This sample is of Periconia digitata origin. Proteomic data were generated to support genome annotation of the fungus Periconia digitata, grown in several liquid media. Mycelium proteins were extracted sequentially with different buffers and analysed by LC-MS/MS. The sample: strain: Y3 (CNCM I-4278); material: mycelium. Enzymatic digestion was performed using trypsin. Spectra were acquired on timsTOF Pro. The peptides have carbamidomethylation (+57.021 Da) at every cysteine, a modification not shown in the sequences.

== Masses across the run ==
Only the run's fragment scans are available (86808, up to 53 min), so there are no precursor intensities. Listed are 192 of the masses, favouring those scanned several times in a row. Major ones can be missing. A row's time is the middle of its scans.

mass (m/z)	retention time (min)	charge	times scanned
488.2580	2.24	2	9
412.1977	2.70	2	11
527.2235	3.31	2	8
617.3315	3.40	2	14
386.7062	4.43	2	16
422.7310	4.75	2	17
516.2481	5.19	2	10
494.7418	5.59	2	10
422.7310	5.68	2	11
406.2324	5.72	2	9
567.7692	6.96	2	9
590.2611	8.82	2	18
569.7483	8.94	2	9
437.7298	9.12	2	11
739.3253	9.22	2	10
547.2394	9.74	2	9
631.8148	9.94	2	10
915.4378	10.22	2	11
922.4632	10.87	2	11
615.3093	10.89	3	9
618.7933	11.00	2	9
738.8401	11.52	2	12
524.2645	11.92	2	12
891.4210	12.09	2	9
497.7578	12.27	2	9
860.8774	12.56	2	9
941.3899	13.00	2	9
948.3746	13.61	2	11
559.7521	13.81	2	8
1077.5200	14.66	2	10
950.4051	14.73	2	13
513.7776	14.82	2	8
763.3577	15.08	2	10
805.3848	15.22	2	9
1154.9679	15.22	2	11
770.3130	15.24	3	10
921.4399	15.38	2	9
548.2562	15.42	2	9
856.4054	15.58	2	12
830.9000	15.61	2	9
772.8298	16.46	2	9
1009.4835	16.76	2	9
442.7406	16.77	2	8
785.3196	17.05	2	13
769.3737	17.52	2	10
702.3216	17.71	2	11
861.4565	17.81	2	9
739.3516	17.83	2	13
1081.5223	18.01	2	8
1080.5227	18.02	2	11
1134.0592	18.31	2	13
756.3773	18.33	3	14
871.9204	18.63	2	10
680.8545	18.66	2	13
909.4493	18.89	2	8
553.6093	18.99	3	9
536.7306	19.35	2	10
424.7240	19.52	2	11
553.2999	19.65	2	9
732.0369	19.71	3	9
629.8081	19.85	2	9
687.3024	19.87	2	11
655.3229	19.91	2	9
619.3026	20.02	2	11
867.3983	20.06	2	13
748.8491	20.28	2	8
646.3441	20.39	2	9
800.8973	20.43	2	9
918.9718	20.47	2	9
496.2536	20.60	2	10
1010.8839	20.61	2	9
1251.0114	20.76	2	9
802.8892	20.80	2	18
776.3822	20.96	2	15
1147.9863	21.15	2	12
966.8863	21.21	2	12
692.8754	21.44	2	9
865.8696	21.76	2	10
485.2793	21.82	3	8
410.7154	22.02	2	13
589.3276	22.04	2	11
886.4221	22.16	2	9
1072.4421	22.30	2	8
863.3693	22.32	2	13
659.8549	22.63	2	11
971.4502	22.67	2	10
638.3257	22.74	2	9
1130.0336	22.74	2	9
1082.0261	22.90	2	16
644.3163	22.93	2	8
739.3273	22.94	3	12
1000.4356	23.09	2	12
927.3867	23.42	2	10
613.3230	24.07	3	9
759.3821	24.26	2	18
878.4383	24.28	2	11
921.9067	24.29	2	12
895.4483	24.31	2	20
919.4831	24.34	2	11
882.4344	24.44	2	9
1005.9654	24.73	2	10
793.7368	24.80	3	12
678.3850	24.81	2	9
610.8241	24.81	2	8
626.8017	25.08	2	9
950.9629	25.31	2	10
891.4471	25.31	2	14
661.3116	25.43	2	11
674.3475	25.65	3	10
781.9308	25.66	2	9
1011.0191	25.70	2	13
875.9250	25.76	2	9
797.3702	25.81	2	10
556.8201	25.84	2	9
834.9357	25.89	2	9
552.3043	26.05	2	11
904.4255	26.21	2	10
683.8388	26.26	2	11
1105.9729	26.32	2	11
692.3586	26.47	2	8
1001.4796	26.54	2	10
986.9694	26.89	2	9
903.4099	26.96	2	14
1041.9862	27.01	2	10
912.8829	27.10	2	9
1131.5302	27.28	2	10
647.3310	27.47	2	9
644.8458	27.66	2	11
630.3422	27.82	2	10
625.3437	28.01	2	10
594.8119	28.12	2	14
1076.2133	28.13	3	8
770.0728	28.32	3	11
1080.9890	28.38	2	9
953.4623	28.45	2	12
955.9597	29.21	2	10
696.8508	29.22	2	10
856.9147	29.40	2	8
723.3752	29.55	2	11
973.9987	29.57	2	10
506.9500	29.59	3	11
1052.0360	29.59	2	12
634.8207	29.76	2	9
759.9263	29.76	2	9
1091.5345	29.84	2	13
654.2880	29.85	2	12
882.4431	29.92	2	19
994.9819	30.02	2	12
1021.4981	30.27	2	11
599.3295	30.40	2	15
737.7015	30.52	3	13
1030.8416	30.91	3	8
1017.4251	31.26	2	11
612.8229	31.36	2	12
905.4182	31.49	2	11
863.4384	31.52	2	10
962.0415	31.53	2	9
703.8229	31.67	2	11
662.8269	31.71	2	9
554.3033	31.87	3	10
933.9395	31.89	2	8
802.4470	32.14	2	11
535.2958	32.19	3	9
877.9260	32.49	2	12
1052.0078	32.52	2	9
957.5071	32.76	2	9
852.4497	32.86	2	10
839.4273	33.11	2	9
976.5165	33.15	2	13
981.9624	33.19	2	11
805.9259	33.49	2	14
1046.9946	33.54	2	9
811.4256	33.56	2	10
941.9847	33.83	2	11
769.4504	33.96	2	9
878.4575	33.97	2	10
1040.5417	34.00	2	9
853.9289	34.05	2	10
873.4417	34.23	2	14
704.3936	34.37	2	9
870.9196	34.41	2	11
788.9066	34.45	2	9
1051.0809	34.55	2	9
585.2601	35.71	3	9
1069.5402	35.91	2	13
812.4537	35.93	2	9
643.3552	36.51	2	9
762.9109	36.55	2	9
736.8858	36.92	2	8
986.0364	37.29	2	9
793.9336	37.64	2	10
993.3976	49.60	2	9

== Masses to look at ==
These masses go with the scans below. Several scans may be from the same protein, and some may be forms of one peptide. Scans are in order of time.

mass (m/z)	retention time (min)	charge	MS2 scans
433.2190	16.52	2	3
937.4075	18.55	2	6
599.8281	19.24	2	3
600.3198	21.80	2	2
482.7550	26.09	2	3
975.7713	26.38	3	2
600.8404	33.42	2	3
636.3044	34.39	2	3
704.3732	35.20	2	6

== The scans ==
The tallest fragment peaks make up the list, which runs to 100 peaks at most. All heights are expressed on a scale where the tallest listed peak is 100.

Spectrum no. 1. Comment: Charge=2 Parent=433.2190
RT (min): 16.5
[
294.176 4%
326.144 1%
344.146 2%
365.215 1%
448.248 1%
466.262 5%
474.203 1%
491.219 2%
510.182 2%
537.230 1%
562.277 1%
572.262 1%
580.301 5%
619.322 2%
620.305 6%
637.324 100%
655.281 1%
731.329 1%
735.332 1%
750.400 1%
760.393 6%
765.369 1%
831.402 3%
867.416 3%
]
Ion assignments: 294.176 (y2) | 365.215 (y3) | 448.248 (y4-H2O) | 466.262 (y4) | 572.262 (b6) | 580.301 (y5) | 637.324 (y6) | 750.400 (y7)
ID: DLGNTAFK
Posterior probability: 99%
Protein: peptidylprolyl isomerase (PDIGIT_LOCUS15619, A0A9W4XZF4)

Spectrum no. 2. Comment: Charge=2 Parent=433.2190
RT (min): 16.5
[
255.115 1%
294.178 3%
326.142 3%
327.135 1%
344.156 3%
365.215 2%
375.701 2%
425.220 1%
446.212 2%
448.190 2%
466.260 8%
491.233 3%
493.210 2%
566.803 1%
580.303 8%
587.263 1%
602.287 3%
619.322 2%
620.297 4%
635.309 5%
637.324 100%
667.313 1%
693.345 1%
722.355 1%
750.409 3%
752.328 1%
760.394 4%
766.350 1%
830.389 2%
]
The same precursor as scan 1 and at about the same time. The peaks in common include that scan's y2, y3, y4, y5, y6 and y7.
Ion assignments: 294.178 (y2) | 344.156 (int(GNTA)) | 365.215 (y3) | 466.260 (y4) | 580.303 (y5) | 620.297 (y6-NH3) | 637.324 (y6) | 750.409 (y7)
ID: DLGNTAFK
Posterior probability: 99%
Protein: peptidylprolyl isomerase (PDIGIT_LOCUS15619, A0A9W4XZF4)

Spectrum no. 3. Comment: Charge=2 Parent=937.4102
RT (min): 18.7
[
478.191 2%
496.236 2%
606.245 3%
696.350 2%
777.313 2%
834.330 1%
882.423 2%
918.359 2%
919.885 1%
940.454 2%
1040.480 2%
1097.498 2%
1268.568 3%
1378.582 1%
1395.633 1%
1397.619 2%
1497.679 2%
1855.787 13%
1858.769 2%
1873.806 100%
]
Ion assignments: 478.191 (b5) | 496.236 (y4) | 606.245 (b6) | 696.350 (y6) | 777.313 (b8) | 834.330 (b9) | 882.423 (y8) | 918.359 (b10-NH3) | 1040.480 (y10) | 1097.498 (y11) | 1268.568 (y13) | 1378.582 (b15) | 1497.679 (y15) | 1873.806 (precursor)
ID: GGDFTQGNGTGGESIYGEK
Posterior probability: 90%
Protein: peptidylprolyl isomerase (PDIGIT_LOCUS15619, A0A9W4XZF4)

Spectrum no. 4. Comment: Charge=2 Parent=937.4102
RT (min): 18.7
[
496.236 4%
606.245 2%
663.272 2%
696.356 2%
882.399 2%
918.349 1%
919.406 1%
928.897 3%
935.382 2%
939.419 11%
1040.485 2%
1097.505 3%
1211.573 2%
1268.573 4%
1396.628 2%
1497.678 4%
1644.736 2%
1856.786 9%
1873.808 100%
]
Same precursor as scan 3 and at about the same time. The peaks in common include scan 3's b6, y4, y6, y10, y11, y13 and y15.
Ion assignments: 496.236 (y4) | 606.245 (b6) | 663.272 (b7) | 696.356 (y6) | 918.349 (b10-NH3) | 928.897 (precursor-NH3++) | 935.382 (b10) | 1040.485 (y10) | 1097.505 (y11) | 1268.573 (y13) | 1396.628 (y14) | 1497.678 (y15) | 1644.736 (y16) | 1873.808 (precursor)
ID: GGDFTQGNGTGGESIYGEK
Posterior probability: 99%
Protein: peptidylprolyl isomerase (PDIGIT_LOCUS15619, A0A9W4XZF4)

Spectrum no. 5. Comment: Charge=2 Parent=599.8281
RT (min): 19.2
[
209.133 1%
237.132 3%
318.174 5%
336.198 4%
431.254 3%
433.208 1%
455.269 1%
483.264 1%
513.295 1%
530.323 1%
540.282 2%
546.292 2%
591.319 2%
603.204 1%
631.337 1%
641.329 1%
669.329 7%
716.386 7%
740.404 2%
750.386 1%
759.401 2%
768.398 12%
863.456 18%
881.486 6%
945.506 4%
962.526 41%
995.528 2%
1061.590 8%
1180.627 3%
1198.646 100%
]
Ion assignments: 237.132 (b2) | 318.174 (y3) | 336.198 (b3) | 431.254 (y4) | 455.269 (a4) | 483.264 (b4) | 513.295 (y5-NH3) | 530.323 (y5) | 540.282 (b5) | 591.319 (precursor-NH3++) | 669.329 (b6) | 716.386 (y7) | 740.404 (a7) | 750.386 (b7-H2O) | 768.398 (b7) | 863.456 (y8) | 881.486 (b8) | 945.506 (y9-NH3) | 962.526 (y9) | 995.528 (b9) | 1061.590 (y10) | 1198.646 (precursor)
ID: HVVFGEVINGK
Posterior probability: 99%
Protein: peptidylprolyl isomerase (PDIGIT_LOCUS15619, A0A9W4XZF4)

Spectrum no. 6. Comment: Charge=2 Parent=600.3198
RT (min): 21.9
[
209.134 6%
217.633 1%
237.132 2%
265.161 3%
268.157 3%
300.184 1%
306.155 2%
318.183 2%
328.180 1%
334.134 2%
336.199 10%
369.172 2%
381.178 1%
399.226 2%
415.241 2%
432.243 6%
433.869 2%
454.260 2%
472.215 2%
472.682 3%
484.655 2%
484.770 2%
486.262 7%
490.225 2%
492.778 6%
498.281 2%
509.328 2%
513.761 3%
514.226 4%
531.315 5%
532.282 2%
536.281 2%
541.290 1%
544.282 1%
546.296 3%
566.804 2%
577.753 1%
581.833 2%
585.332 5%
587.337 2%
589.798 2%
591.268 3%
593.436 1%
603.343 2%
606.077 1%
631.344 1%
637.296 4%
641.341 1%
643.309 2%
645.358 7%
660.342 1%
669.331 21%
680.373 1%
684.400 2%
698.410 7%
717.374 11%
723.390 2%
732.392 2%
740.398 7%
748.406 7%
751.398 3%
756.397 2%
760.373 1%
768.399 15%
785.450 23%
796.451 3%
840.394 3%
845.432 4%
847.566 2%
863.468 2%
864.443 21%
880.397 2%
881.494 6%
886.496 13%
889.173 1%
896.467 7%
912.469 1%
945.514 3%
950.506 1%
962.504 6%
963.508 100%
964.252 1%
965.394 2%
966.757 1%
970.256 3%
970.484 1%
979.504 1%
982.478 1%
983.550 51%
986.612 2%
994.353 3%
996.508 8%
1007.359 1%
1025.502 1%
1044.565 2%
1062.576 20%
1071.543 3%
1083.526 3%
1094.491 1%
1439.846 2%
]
Against scan 5, the neutral mass is about 0.98 Da heavier. The peaks in common include that scan's b2, b3, b6 and b7. Shifted by that mass: that scan's b9 to 996.508, y4 to 432.243, y5 to 531.315, y7 to 717.374, y8 to 864.443.
Ion assignments: 237.132 (b2) | 336.199 (b3) | 432.243 (y4) | 531.315 (y5) | 641.341 (a6) | 669.331 (b6) | 717.374 (y7) | 768.399 (b7) | 863.468 (b8-H2O) | 864.443 (y8) | 963.508 (y9) | 996.508 (b9) | 1044.565 (y10-H2O) | 1062.576 (y10)
ID: HVVFGEVIN[Deamidated]GK
Posterior probability: 99%
Protein: peptidylprolyl isomerase (PDIGIT_LOCUS15619, A0A9W4XZF4)

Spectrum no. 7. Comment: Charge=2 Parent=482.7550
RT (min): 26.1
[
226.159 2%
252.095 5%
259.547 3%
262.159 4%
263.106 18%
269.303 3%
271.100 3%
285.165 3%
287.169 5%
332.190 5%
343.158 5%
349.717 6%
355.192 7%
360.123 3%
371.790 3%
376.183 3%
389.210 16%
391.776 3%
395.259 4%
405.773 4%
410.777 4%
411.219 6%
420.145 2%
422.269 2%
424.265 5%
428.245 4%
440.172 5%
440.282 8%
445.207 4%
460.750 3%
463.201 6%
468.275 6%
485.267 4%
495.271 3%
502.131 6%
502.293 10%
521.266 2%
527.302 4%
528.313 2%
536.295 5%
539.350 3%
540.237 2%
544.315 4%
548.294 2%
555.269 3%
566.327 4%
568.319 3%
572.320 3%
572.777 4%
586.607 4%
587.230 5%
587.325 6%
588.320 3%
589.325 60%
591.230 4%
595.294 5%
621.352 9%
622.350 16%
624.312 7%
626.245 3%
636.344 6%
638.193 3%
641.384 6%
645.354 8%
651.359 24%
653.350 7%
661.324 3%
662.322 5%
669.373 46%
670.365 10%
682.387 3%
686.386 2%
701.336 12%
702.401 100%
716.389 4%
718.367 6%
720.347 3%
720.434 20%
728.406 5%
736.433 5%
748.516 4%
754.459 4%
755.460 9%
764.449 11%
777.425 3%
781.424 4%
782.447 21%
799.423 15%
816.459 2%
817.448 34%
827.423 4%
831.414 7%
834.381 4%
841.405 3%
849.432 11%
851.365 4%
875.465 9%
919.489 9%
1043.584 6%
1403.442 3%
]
Ion assignments: 332.190 (y3) | 376.183 (b3) | 389.210 (y4) | 445.207 (b4-H2O) | 485.267 (y5-NH3) | 502.293 (y5) | 589.325 (y6) | 702.401 (y7) | 799.423 (y8-H2O)
ID: FDLSIGGQK
Posterior probability: 99%
Protein: peptidylprolyl isomerase (PDIGIT_LOCUS15619, A0A9W4XZF4)

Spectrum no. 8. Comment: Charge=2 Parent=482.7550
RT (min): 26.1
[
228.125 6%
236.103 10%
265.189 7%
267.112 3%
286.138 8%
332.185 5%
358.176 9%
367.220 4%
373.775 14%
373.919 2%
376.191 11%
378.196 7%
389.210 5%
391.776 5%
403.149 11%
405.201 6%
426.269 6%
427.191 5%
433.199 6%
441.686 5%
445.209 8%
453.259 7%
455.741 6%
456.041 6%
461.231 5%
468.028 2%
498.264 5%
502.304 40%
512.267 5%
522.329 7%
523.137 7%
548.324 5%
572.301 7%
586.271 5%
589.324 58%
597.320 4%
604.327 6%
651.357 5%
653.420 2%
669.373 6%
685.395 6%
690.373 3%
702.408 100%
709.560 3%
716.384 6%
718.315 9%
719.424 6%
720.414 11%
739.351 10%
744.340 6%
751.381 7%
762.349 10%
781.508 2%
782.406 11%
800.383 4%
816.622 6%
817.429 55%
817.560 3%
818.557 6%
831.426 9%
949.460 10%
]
Same precursor as scan 7 and at about the same time. Shared peaks include that scan's b3, y3, y4, y5, y6 and y7.
Ion assignments: 332.185 (y3) | 358.176 (b3-H2O) | 376.191 (b3) | 389.210 (y4) | 445.209 (b4-H2O) | 502.304 (y5) | 572.301 (y6-NH3) | 589.324 (y6) | 685.395 (y7-NH3) | 702.408 (y7) | 800.383 (b8-H2O) | 817.429 (y8)
ID: FDLSIGGQK
Posterior probability: 99%
Protein: peptidylprolyl isomerase (PDIGIT_LOCUS15619, A0A9W4XZF4)

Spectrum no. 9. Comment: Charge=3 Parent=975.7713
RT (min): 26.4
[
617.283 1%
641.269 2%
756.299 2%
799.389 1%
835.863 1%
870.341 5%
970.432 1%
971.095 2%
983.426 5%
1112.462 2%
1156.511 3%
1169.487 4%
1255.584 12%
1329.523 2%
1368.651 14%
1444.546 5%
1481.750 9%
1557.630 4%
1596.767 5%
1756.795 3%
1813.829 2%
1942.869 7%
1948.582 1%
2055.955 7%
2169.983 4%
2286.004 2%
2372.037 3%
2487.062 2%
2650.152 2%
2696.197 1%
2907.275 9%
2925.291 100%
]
Ion assignments: 617.283 (b6) | 641.269 (y5) | 756.299 (y6) | 835.863 (y14++) | 870.341 (y7) | 983.426 (y8) | 1112.462 (y9) | 1156.511 (b11) | 1169.487 (y10) | 1255.584 (b12) | 1329.523 (y11) | 1368.651 (b13) | 1444.546 (y12) | 1481.750 (b14) | 1557.630 (y13) | 1596.767 (b15) | 1756.795 (b16) | 1813.829 (b17) | 1942.869 (b18) | 2055.955 (b19) | 2169.983 (b20) | 2372.037 (b22) | 2487.062 (b23) | 2650.152 (b24) | 2696.197 (y24) | 2925.291 (precursor)
ID: TQSGDKPQQDAVIIDCGELNDSDYEK
Posterior probability: 99%
Protein: peptidylprolyl isomerase (PDIGIT_LOCUS15619, A0A9W4XZF4)

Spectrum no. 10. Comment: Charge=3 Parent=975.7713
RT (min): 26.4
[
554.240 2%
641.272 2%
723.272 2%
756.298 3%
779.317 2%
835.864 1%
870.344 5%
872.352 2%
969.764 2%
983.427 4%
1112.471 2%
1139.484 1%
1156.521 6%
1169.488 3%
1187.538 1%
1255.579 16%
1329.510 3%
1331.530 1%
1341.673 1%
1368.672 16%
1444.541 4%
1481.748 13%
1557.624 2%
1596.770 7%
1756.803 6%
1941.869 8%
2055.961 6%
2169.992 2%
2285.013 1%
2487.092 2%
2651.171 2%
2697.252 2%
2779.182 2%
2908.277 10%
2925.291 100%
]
The same precursor as scan 9 and at about the same time. The peaks in common include that scan's y7, y8, y9, y10, y11, y12, y13 and y14++.
Ion assignments: 554.240 (y4) | 641.272 (y5) | 756.298 (y6) | 779.317 (y13++) | 835.864 (y14++) | 870.344 (y7) | 969.764 (precursor-H2O+++) | 983.427 (y8) | 1112.471 (y9) | 1139.484 (b11-NH3) | 1156.521 (b11) | 1169.488 (y10) | 1255.579 (b12) | 1329.510 (y11) | 1368.672 (b13) | 1444.541 (y12) | 1481.748 (b14) | 1557.624 (y13) | 1596.770 (b15) | 1756.803 (b16) | 2055.961 (b19) | 2169.992 (b20) | 2285.013 (b21) | 2487.092 (b23) | 2779.182 (b25) | 2925.291 (precursor)
ID: TQSGDKPQQDAVIIDCGELNDSDYEK
Posterior probability: 99%
Protein: peptidylprolyl isomerase (PDIGIT_LOCUS15619, A0A9W4XZF4)

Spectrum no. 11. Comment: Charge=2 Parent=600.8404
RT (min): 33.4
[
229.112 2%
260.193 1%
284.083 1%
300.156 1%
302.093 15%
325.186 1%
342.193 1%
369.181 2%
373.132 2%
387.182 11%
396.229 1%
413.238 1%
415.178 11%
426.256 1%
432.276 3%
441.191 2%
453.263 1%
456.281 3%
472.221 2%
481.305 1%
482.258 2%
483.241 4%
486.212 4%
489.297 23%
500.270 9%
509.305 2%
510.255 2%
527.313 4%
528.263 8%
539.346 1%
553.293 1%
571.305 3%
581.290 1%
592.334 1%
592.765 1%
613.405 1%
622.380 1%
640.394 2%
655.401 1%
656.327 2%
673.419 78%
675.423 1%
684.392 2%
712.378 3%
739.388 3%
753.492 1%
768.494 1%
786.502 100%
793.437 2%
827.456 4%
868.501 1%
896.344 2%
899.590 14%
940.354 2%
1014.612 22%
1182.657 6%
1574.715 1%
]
Ion assignments: 260.193 (y2) | 284.083 (b3-H2O) | 302.093 (b3) | 387.182 (a4) | 413.238 (int(DILA)) | 415.178 (b4) | 432.276 (y4) | 489.297 (y5) | 500.270 (a5) | 510.255 (b5-H2O) | 528.263 (b5) | 581.290 (b6-H2O) | 592.334 (precursor-NH3++) | 655.401 (y7-H2O) | 673.419 (y7) | 712.378 (b7) | 768.494 (y8-H2O) | 786.502 (y8) | 899.590 (y9) | 1014.612 (y10)
ID: GEDILAIGTALK
Posterior probability: 99%
Protein: peptidylprolyl isomerase (PDIGIT_LOCUS15619, A0A9W4XZF4)

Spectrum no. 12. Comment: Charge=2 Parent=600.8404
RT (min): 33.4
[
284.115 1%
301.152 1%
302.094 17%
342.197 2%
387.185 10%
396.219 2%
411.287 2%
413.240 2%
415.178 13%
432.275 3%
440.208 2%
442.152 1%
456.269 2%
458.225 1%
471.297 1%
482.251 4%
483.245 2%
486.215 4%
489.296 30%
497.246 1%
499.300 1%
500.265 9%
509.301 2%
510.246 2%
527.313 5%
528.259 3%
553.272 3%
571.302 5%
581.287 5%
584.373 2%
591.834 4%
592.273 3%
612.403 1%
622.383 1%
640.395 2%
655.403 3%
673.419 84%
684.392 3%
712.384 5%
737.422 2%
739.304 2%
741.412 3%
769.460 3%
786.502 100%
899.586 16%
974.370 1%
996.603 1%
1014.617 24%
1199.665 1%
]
The same precursor as scan 11 and at about the same time. Shared peaks include scan 11's b5, b7, y4, y5, y7, y8, y9 and y10.
Ion assignments: 302.094 (b3) | 342.197 (int(DIL)) | 387.185 (a4) | 415.178 (b4) | 432.275 (y4) | 471.297 (y5-H2O) | 489.296 (y5) | 499.300 (y10-NH3++) | 500.265 (a5) | 510.246 (b5-H2O) | 528.259 (b5) | 581.287 (b6-H2O) | 584.373 (y6-H2O) | 591.834 (precursor-H2O++) | 655.403 (y7-H2O) | 673.419 (y7) | 712.384 (b7) | 769.460 (y8-NH3) | 786.502 (y8) | 899.586 (y9) | 996.603 (y10-H2O) | 1014.617 (y10)
ID: GEDILAIGTALK
Posterior probability: 99%
Protein: peptidylprolyl isomerase (PDIGIT_LOCUS15619, A0A9W4XZF4)

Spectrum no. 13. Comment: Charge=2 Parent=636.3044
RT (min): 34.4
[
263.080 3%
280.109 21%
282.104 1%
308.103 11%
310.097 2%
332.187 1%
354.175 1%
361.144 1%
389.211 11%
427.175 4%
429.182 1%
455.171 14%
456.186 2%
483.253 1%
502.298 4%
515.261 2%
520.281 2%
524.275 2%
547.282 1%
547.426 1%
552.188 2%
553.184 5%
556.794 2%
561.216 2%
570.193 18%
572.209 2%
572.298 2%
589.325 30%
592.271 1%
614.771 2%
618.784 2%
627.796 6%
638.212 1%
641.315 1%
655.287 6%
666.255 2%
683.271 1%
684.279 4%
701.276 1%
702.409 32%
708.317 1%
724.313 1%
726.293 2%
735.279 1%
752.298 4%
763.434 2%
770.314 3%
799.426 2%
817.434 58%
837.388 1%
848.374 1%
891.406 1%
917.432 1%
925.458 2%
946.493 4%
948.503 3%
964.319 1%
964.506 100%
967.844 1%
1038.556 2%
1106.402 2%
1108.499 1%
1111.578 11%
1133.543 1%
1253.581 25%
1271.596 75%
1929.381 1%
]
Compared with scan 7, this peptide measures about 307.10 Da heavier. Shared peaks include that scan's y3, y4, y5, y6 and y7. Shifted by that mass: that scan's b3 to 683.271 (b5 here).
Ion assignments: 280.109 (a2) | 308.103 (b2) | 332.187 (y3) | 389.211 (y4) | 427.175 (a3) | 455.171 (b3) | 502.298 (y5) | 547.282 (y10-H2O++) | 552.188 (b4-H2O) | 570.193 (b4) | 572.298 (y6-NH3) | 589.325 (y6) | 627.796 (precursor-NH3++) | 655.287 (a5) | 683.271 (b5) | 702.409 (y7) | 752.298 (b6-H2O) | 770.314 (b6) | 799.426 (y8-H2O) | 817.434 (y8) | 946.493 (y9-H2O) | 964.506 (y9) | 1111.578 (y10) | 1271.596 (precursor)
ID: CFFDLSIGGQK
Posterior probability: 99%
Protein: peptidylprolyl isomerase (PDIGIT_LOCUS15619, A0A9W4XZF4)

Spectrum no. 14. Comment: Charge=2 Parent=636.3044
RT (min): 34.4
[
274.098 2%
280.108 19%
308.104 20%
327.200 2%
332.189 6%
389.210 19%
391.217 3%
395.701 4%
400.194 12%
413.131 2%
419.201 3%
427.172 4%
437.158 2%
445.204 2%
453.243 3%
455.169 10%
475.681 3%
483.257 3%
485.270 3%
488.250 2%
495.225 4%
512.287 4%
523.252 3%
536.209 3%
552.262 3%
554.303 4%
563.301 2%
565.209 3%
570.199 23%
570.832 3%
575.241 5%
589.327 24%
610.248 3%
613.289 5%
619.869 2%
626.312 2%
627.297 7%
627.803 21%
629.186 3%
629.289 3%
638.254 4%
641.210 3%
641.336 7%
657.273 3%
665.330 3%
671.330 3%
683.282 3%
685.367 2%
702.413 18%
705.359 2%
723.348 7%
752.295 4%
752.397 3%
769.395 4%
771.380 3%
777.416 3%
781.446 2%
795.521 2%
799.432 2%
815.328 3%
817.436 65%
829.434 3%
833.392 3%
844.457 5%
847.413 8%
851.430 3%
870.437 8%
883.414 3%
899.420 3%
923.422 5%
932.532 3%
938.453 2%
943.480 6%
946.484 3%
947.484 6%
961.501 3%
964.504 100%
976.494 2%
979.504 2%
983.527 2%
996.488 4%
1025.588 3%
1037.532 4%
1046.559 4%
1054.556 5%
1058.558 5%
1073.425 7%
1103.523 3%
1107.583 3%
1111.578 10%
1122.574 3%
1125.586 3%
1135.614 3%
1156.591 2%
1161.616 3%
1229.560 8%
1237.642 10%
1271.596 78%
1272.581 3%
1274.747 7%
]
Same precursor as scan 13 and at about the same time. The peaks in common include scan 13's b5, y3, y4, y6, y7, y8, y9 and y10.
Ion assignments: 280.108 (a2) | 308.104 (b2) | 332.189 (y3) | 389.210 (y4) | 427.172 (a3) | 437.158 (b3-H2O) | 455.169 (b3) | 485.270 (y5-NH3) | 523.252 (int(FFDL)) | 570.199 (b4) | 589.327 (y6) | 627.297 (precursor-H2O++) | 627.803 (precursor-NH3++) | 683.282 (b5) | 702.413 (y7) | 752.295 (b6-H2O) | 799.432 (y8-H2O) | 817.436 (y8) | 946.484 (y9-H2O) | 947.484 (y9-NH3) | 964.504 (y9) | 1111.578 (y10) | 1271.596 (precursor)
ID: CFFDLSIGGQK
Posterior probability: 99%
Protein: peptidylprolyl isomerase (PDIGIT_LOCUS15619, A0A9W4XZF4)

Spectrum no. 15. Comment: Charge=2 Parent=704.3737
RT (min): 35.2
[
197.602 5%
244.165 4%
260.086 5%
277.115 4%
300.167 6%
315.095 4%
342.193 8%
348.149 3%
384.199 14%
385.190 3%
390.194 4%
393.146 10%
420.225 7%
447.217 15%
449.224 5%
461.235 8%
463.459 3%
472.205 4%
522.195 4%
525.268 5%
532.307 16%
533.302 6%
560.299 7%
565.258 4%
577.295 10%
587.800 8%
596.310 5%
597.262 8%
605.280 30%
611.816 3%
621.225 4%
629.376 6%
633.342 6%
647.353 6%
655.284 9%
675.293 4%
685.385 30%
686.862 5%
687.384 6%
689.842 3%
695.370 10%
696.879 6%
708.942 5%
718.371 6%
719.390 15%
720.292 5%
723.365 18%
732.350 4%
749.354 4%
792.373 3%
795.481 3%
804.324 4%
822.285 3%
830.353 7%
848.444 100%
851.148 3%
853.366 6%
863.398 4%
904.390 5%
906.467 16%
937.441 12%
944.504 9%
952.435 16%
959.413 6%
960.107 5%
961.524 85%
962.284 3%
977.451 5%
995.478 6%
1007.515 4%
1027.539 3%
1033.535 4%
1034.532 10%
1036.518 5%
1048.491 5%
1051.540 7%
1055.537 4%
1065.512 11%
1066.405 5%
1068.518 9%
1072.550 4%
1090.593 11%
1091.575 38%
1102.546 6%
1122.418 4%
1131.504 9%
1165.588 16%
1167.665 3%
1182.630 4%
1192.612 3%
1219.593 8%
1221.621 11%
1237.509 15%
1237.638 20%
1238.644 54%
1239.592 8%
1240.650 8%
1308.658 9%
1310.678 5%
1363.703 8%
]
Ion assignments: 244.165 (y2) | 300.167 (b3-H2O) | 447.217 (b4) | 461.235 (int(AFEL)) | 532.307 (a5) | 560.299 (b5) | 685.385 (y6) | 695.370 (precursor-H2O++) | 723.365 (b6) | 848.444 (y7) | 944.504 (y8-NH3) | 952.435 (b8) | 961.524 (y8) | 1048.491 (b9-NH3) | 1065.512 (b9) | 1072.550 (y9-H2O) | 1090.593 (y9) | 1237.638 (y10) | 1308.658 (y11)
ID: VAFELYNDIVPK
Posterior probability: 99%
Protein: peptidylprolyl isomerase (PDIGIT_LOCUS15619, A0A9W4XZF4)

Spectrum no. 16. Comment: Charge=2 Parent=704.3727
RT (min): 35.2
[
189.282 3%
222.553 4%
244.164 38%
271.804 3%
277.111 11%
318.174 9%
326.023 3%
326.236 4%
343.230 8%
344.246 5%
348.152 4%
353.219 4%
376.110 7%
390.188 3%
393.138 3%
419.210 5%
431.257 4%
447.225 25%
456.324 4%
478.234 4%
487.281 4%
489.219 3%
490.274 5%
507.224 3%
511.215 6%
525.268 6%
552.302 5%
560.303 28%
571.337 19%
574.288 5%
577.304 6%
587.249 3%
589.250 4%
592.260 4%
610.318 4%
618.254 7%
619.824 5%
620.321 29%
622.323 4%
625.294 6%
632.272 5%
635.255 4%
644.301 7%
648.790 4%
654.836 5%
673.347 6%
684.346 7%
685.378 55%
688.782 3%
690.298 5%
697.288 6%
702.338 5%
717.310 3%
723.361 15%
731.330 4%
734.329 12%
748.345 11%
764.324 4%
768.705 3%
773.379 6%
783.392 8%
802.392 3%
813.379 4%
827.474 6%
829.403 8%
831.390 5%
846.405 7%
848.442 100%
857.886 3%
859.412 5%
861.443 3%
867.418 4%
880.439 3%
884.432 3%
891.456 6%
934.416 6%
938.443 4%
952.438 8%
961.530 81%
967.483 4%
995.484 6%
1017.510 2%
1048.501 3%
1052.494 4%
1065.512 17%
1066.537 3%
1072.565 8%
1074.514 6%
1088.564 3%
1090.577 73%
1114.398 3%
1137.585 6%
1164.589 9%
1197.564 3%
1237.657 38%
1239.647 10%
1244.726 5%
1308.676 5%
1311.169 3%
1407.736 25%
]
The same precursor as scan 15 and at about the same time. Shared peaks include that scan's b9, y2, y6, y7, y8, y9, y10 and y11.
Ion assignments: 244.164 (y2) | 318.174 (b3) | 343.230 (y3) | 348.152 (int(AFE)) | 393.138 (int(YND)) | 447.225 (b4) | 456.324 (y4) | 560.303 (b5) | 571.337 (y5) | 610.318 (y10-H2O++) | 654.836 (y11++) | 685.378 (y6) | 723.361 (b6) | 848.442 (y7) | 934.416 (b8-H2O) | 952.438 (b8) | 961.530 (y8) | 1048.501 (b9-NH3) | 1065.512 (b9) | 1072.565 (y9-H2O) | 1090.577 (y9) | 1164.589 (b10) | 1237.657 (y10) | 1308.676 (y11) | 1407.736 (precursor)
ID: VAFELYNDIVPK
Posterior probability: 99%
Protein: peptidylprolyl isomerase (PDIGIT_LOCUS15619, A0A9W4XZF4)

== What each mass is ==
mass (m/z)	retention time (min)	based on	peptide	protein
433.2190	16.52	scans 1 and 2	DLGNTAFK	peptidylprolyl isomerase (A0A9W4XZF4)
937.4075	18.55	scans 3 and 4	GGDFTQGNGTGGESIYGEK	peptidylprolyl isomerase (A0A9W4XZF4)
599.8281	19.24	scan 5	HVVFGEVINGK	peptidylprolyl isomerase (A0A9W4XZF4)
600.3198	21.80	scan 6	HVVFGEVIN[Deamidated]GK	peptidylprolyl isomerase (A0A9W4XZF4)
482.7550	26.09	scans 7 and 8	FDLSIGGQK	peptidylprolyl isomerase (A0A9W4XZF4)
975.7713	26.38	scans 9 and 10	TQSGDKPQQDAVIIDCGELNDSDYEK	peptidylprolyl isomerase (A0A9W4XZF4)
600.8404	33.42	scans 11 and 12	GEDILAIGTALK	peptidylprolyl isomerase (A0A9W4XZF4)
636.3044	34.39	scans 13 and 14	CFFDLSIGGQK	peptidylprolyl isomerase (A0A9W4XZF4)
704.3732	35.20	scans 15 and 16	VAFELYNDIVPK	peptidylprolyl isomerase (A0A9W4XZF4)

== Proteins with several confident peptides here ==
- Scans 1, 2, 3, 4, 5, 6, 7, 8, 9, 10, 11, 12, 13, 14, 15 and 16: 8 peptides of peptidylprolyl isomerase (PDIGIT_LOCUS15619, A0A9W4XZF4). These scans cover residues 34-44, 48-59, 99-117, 161-171, 182-207 and 236-255 of its 397 residues.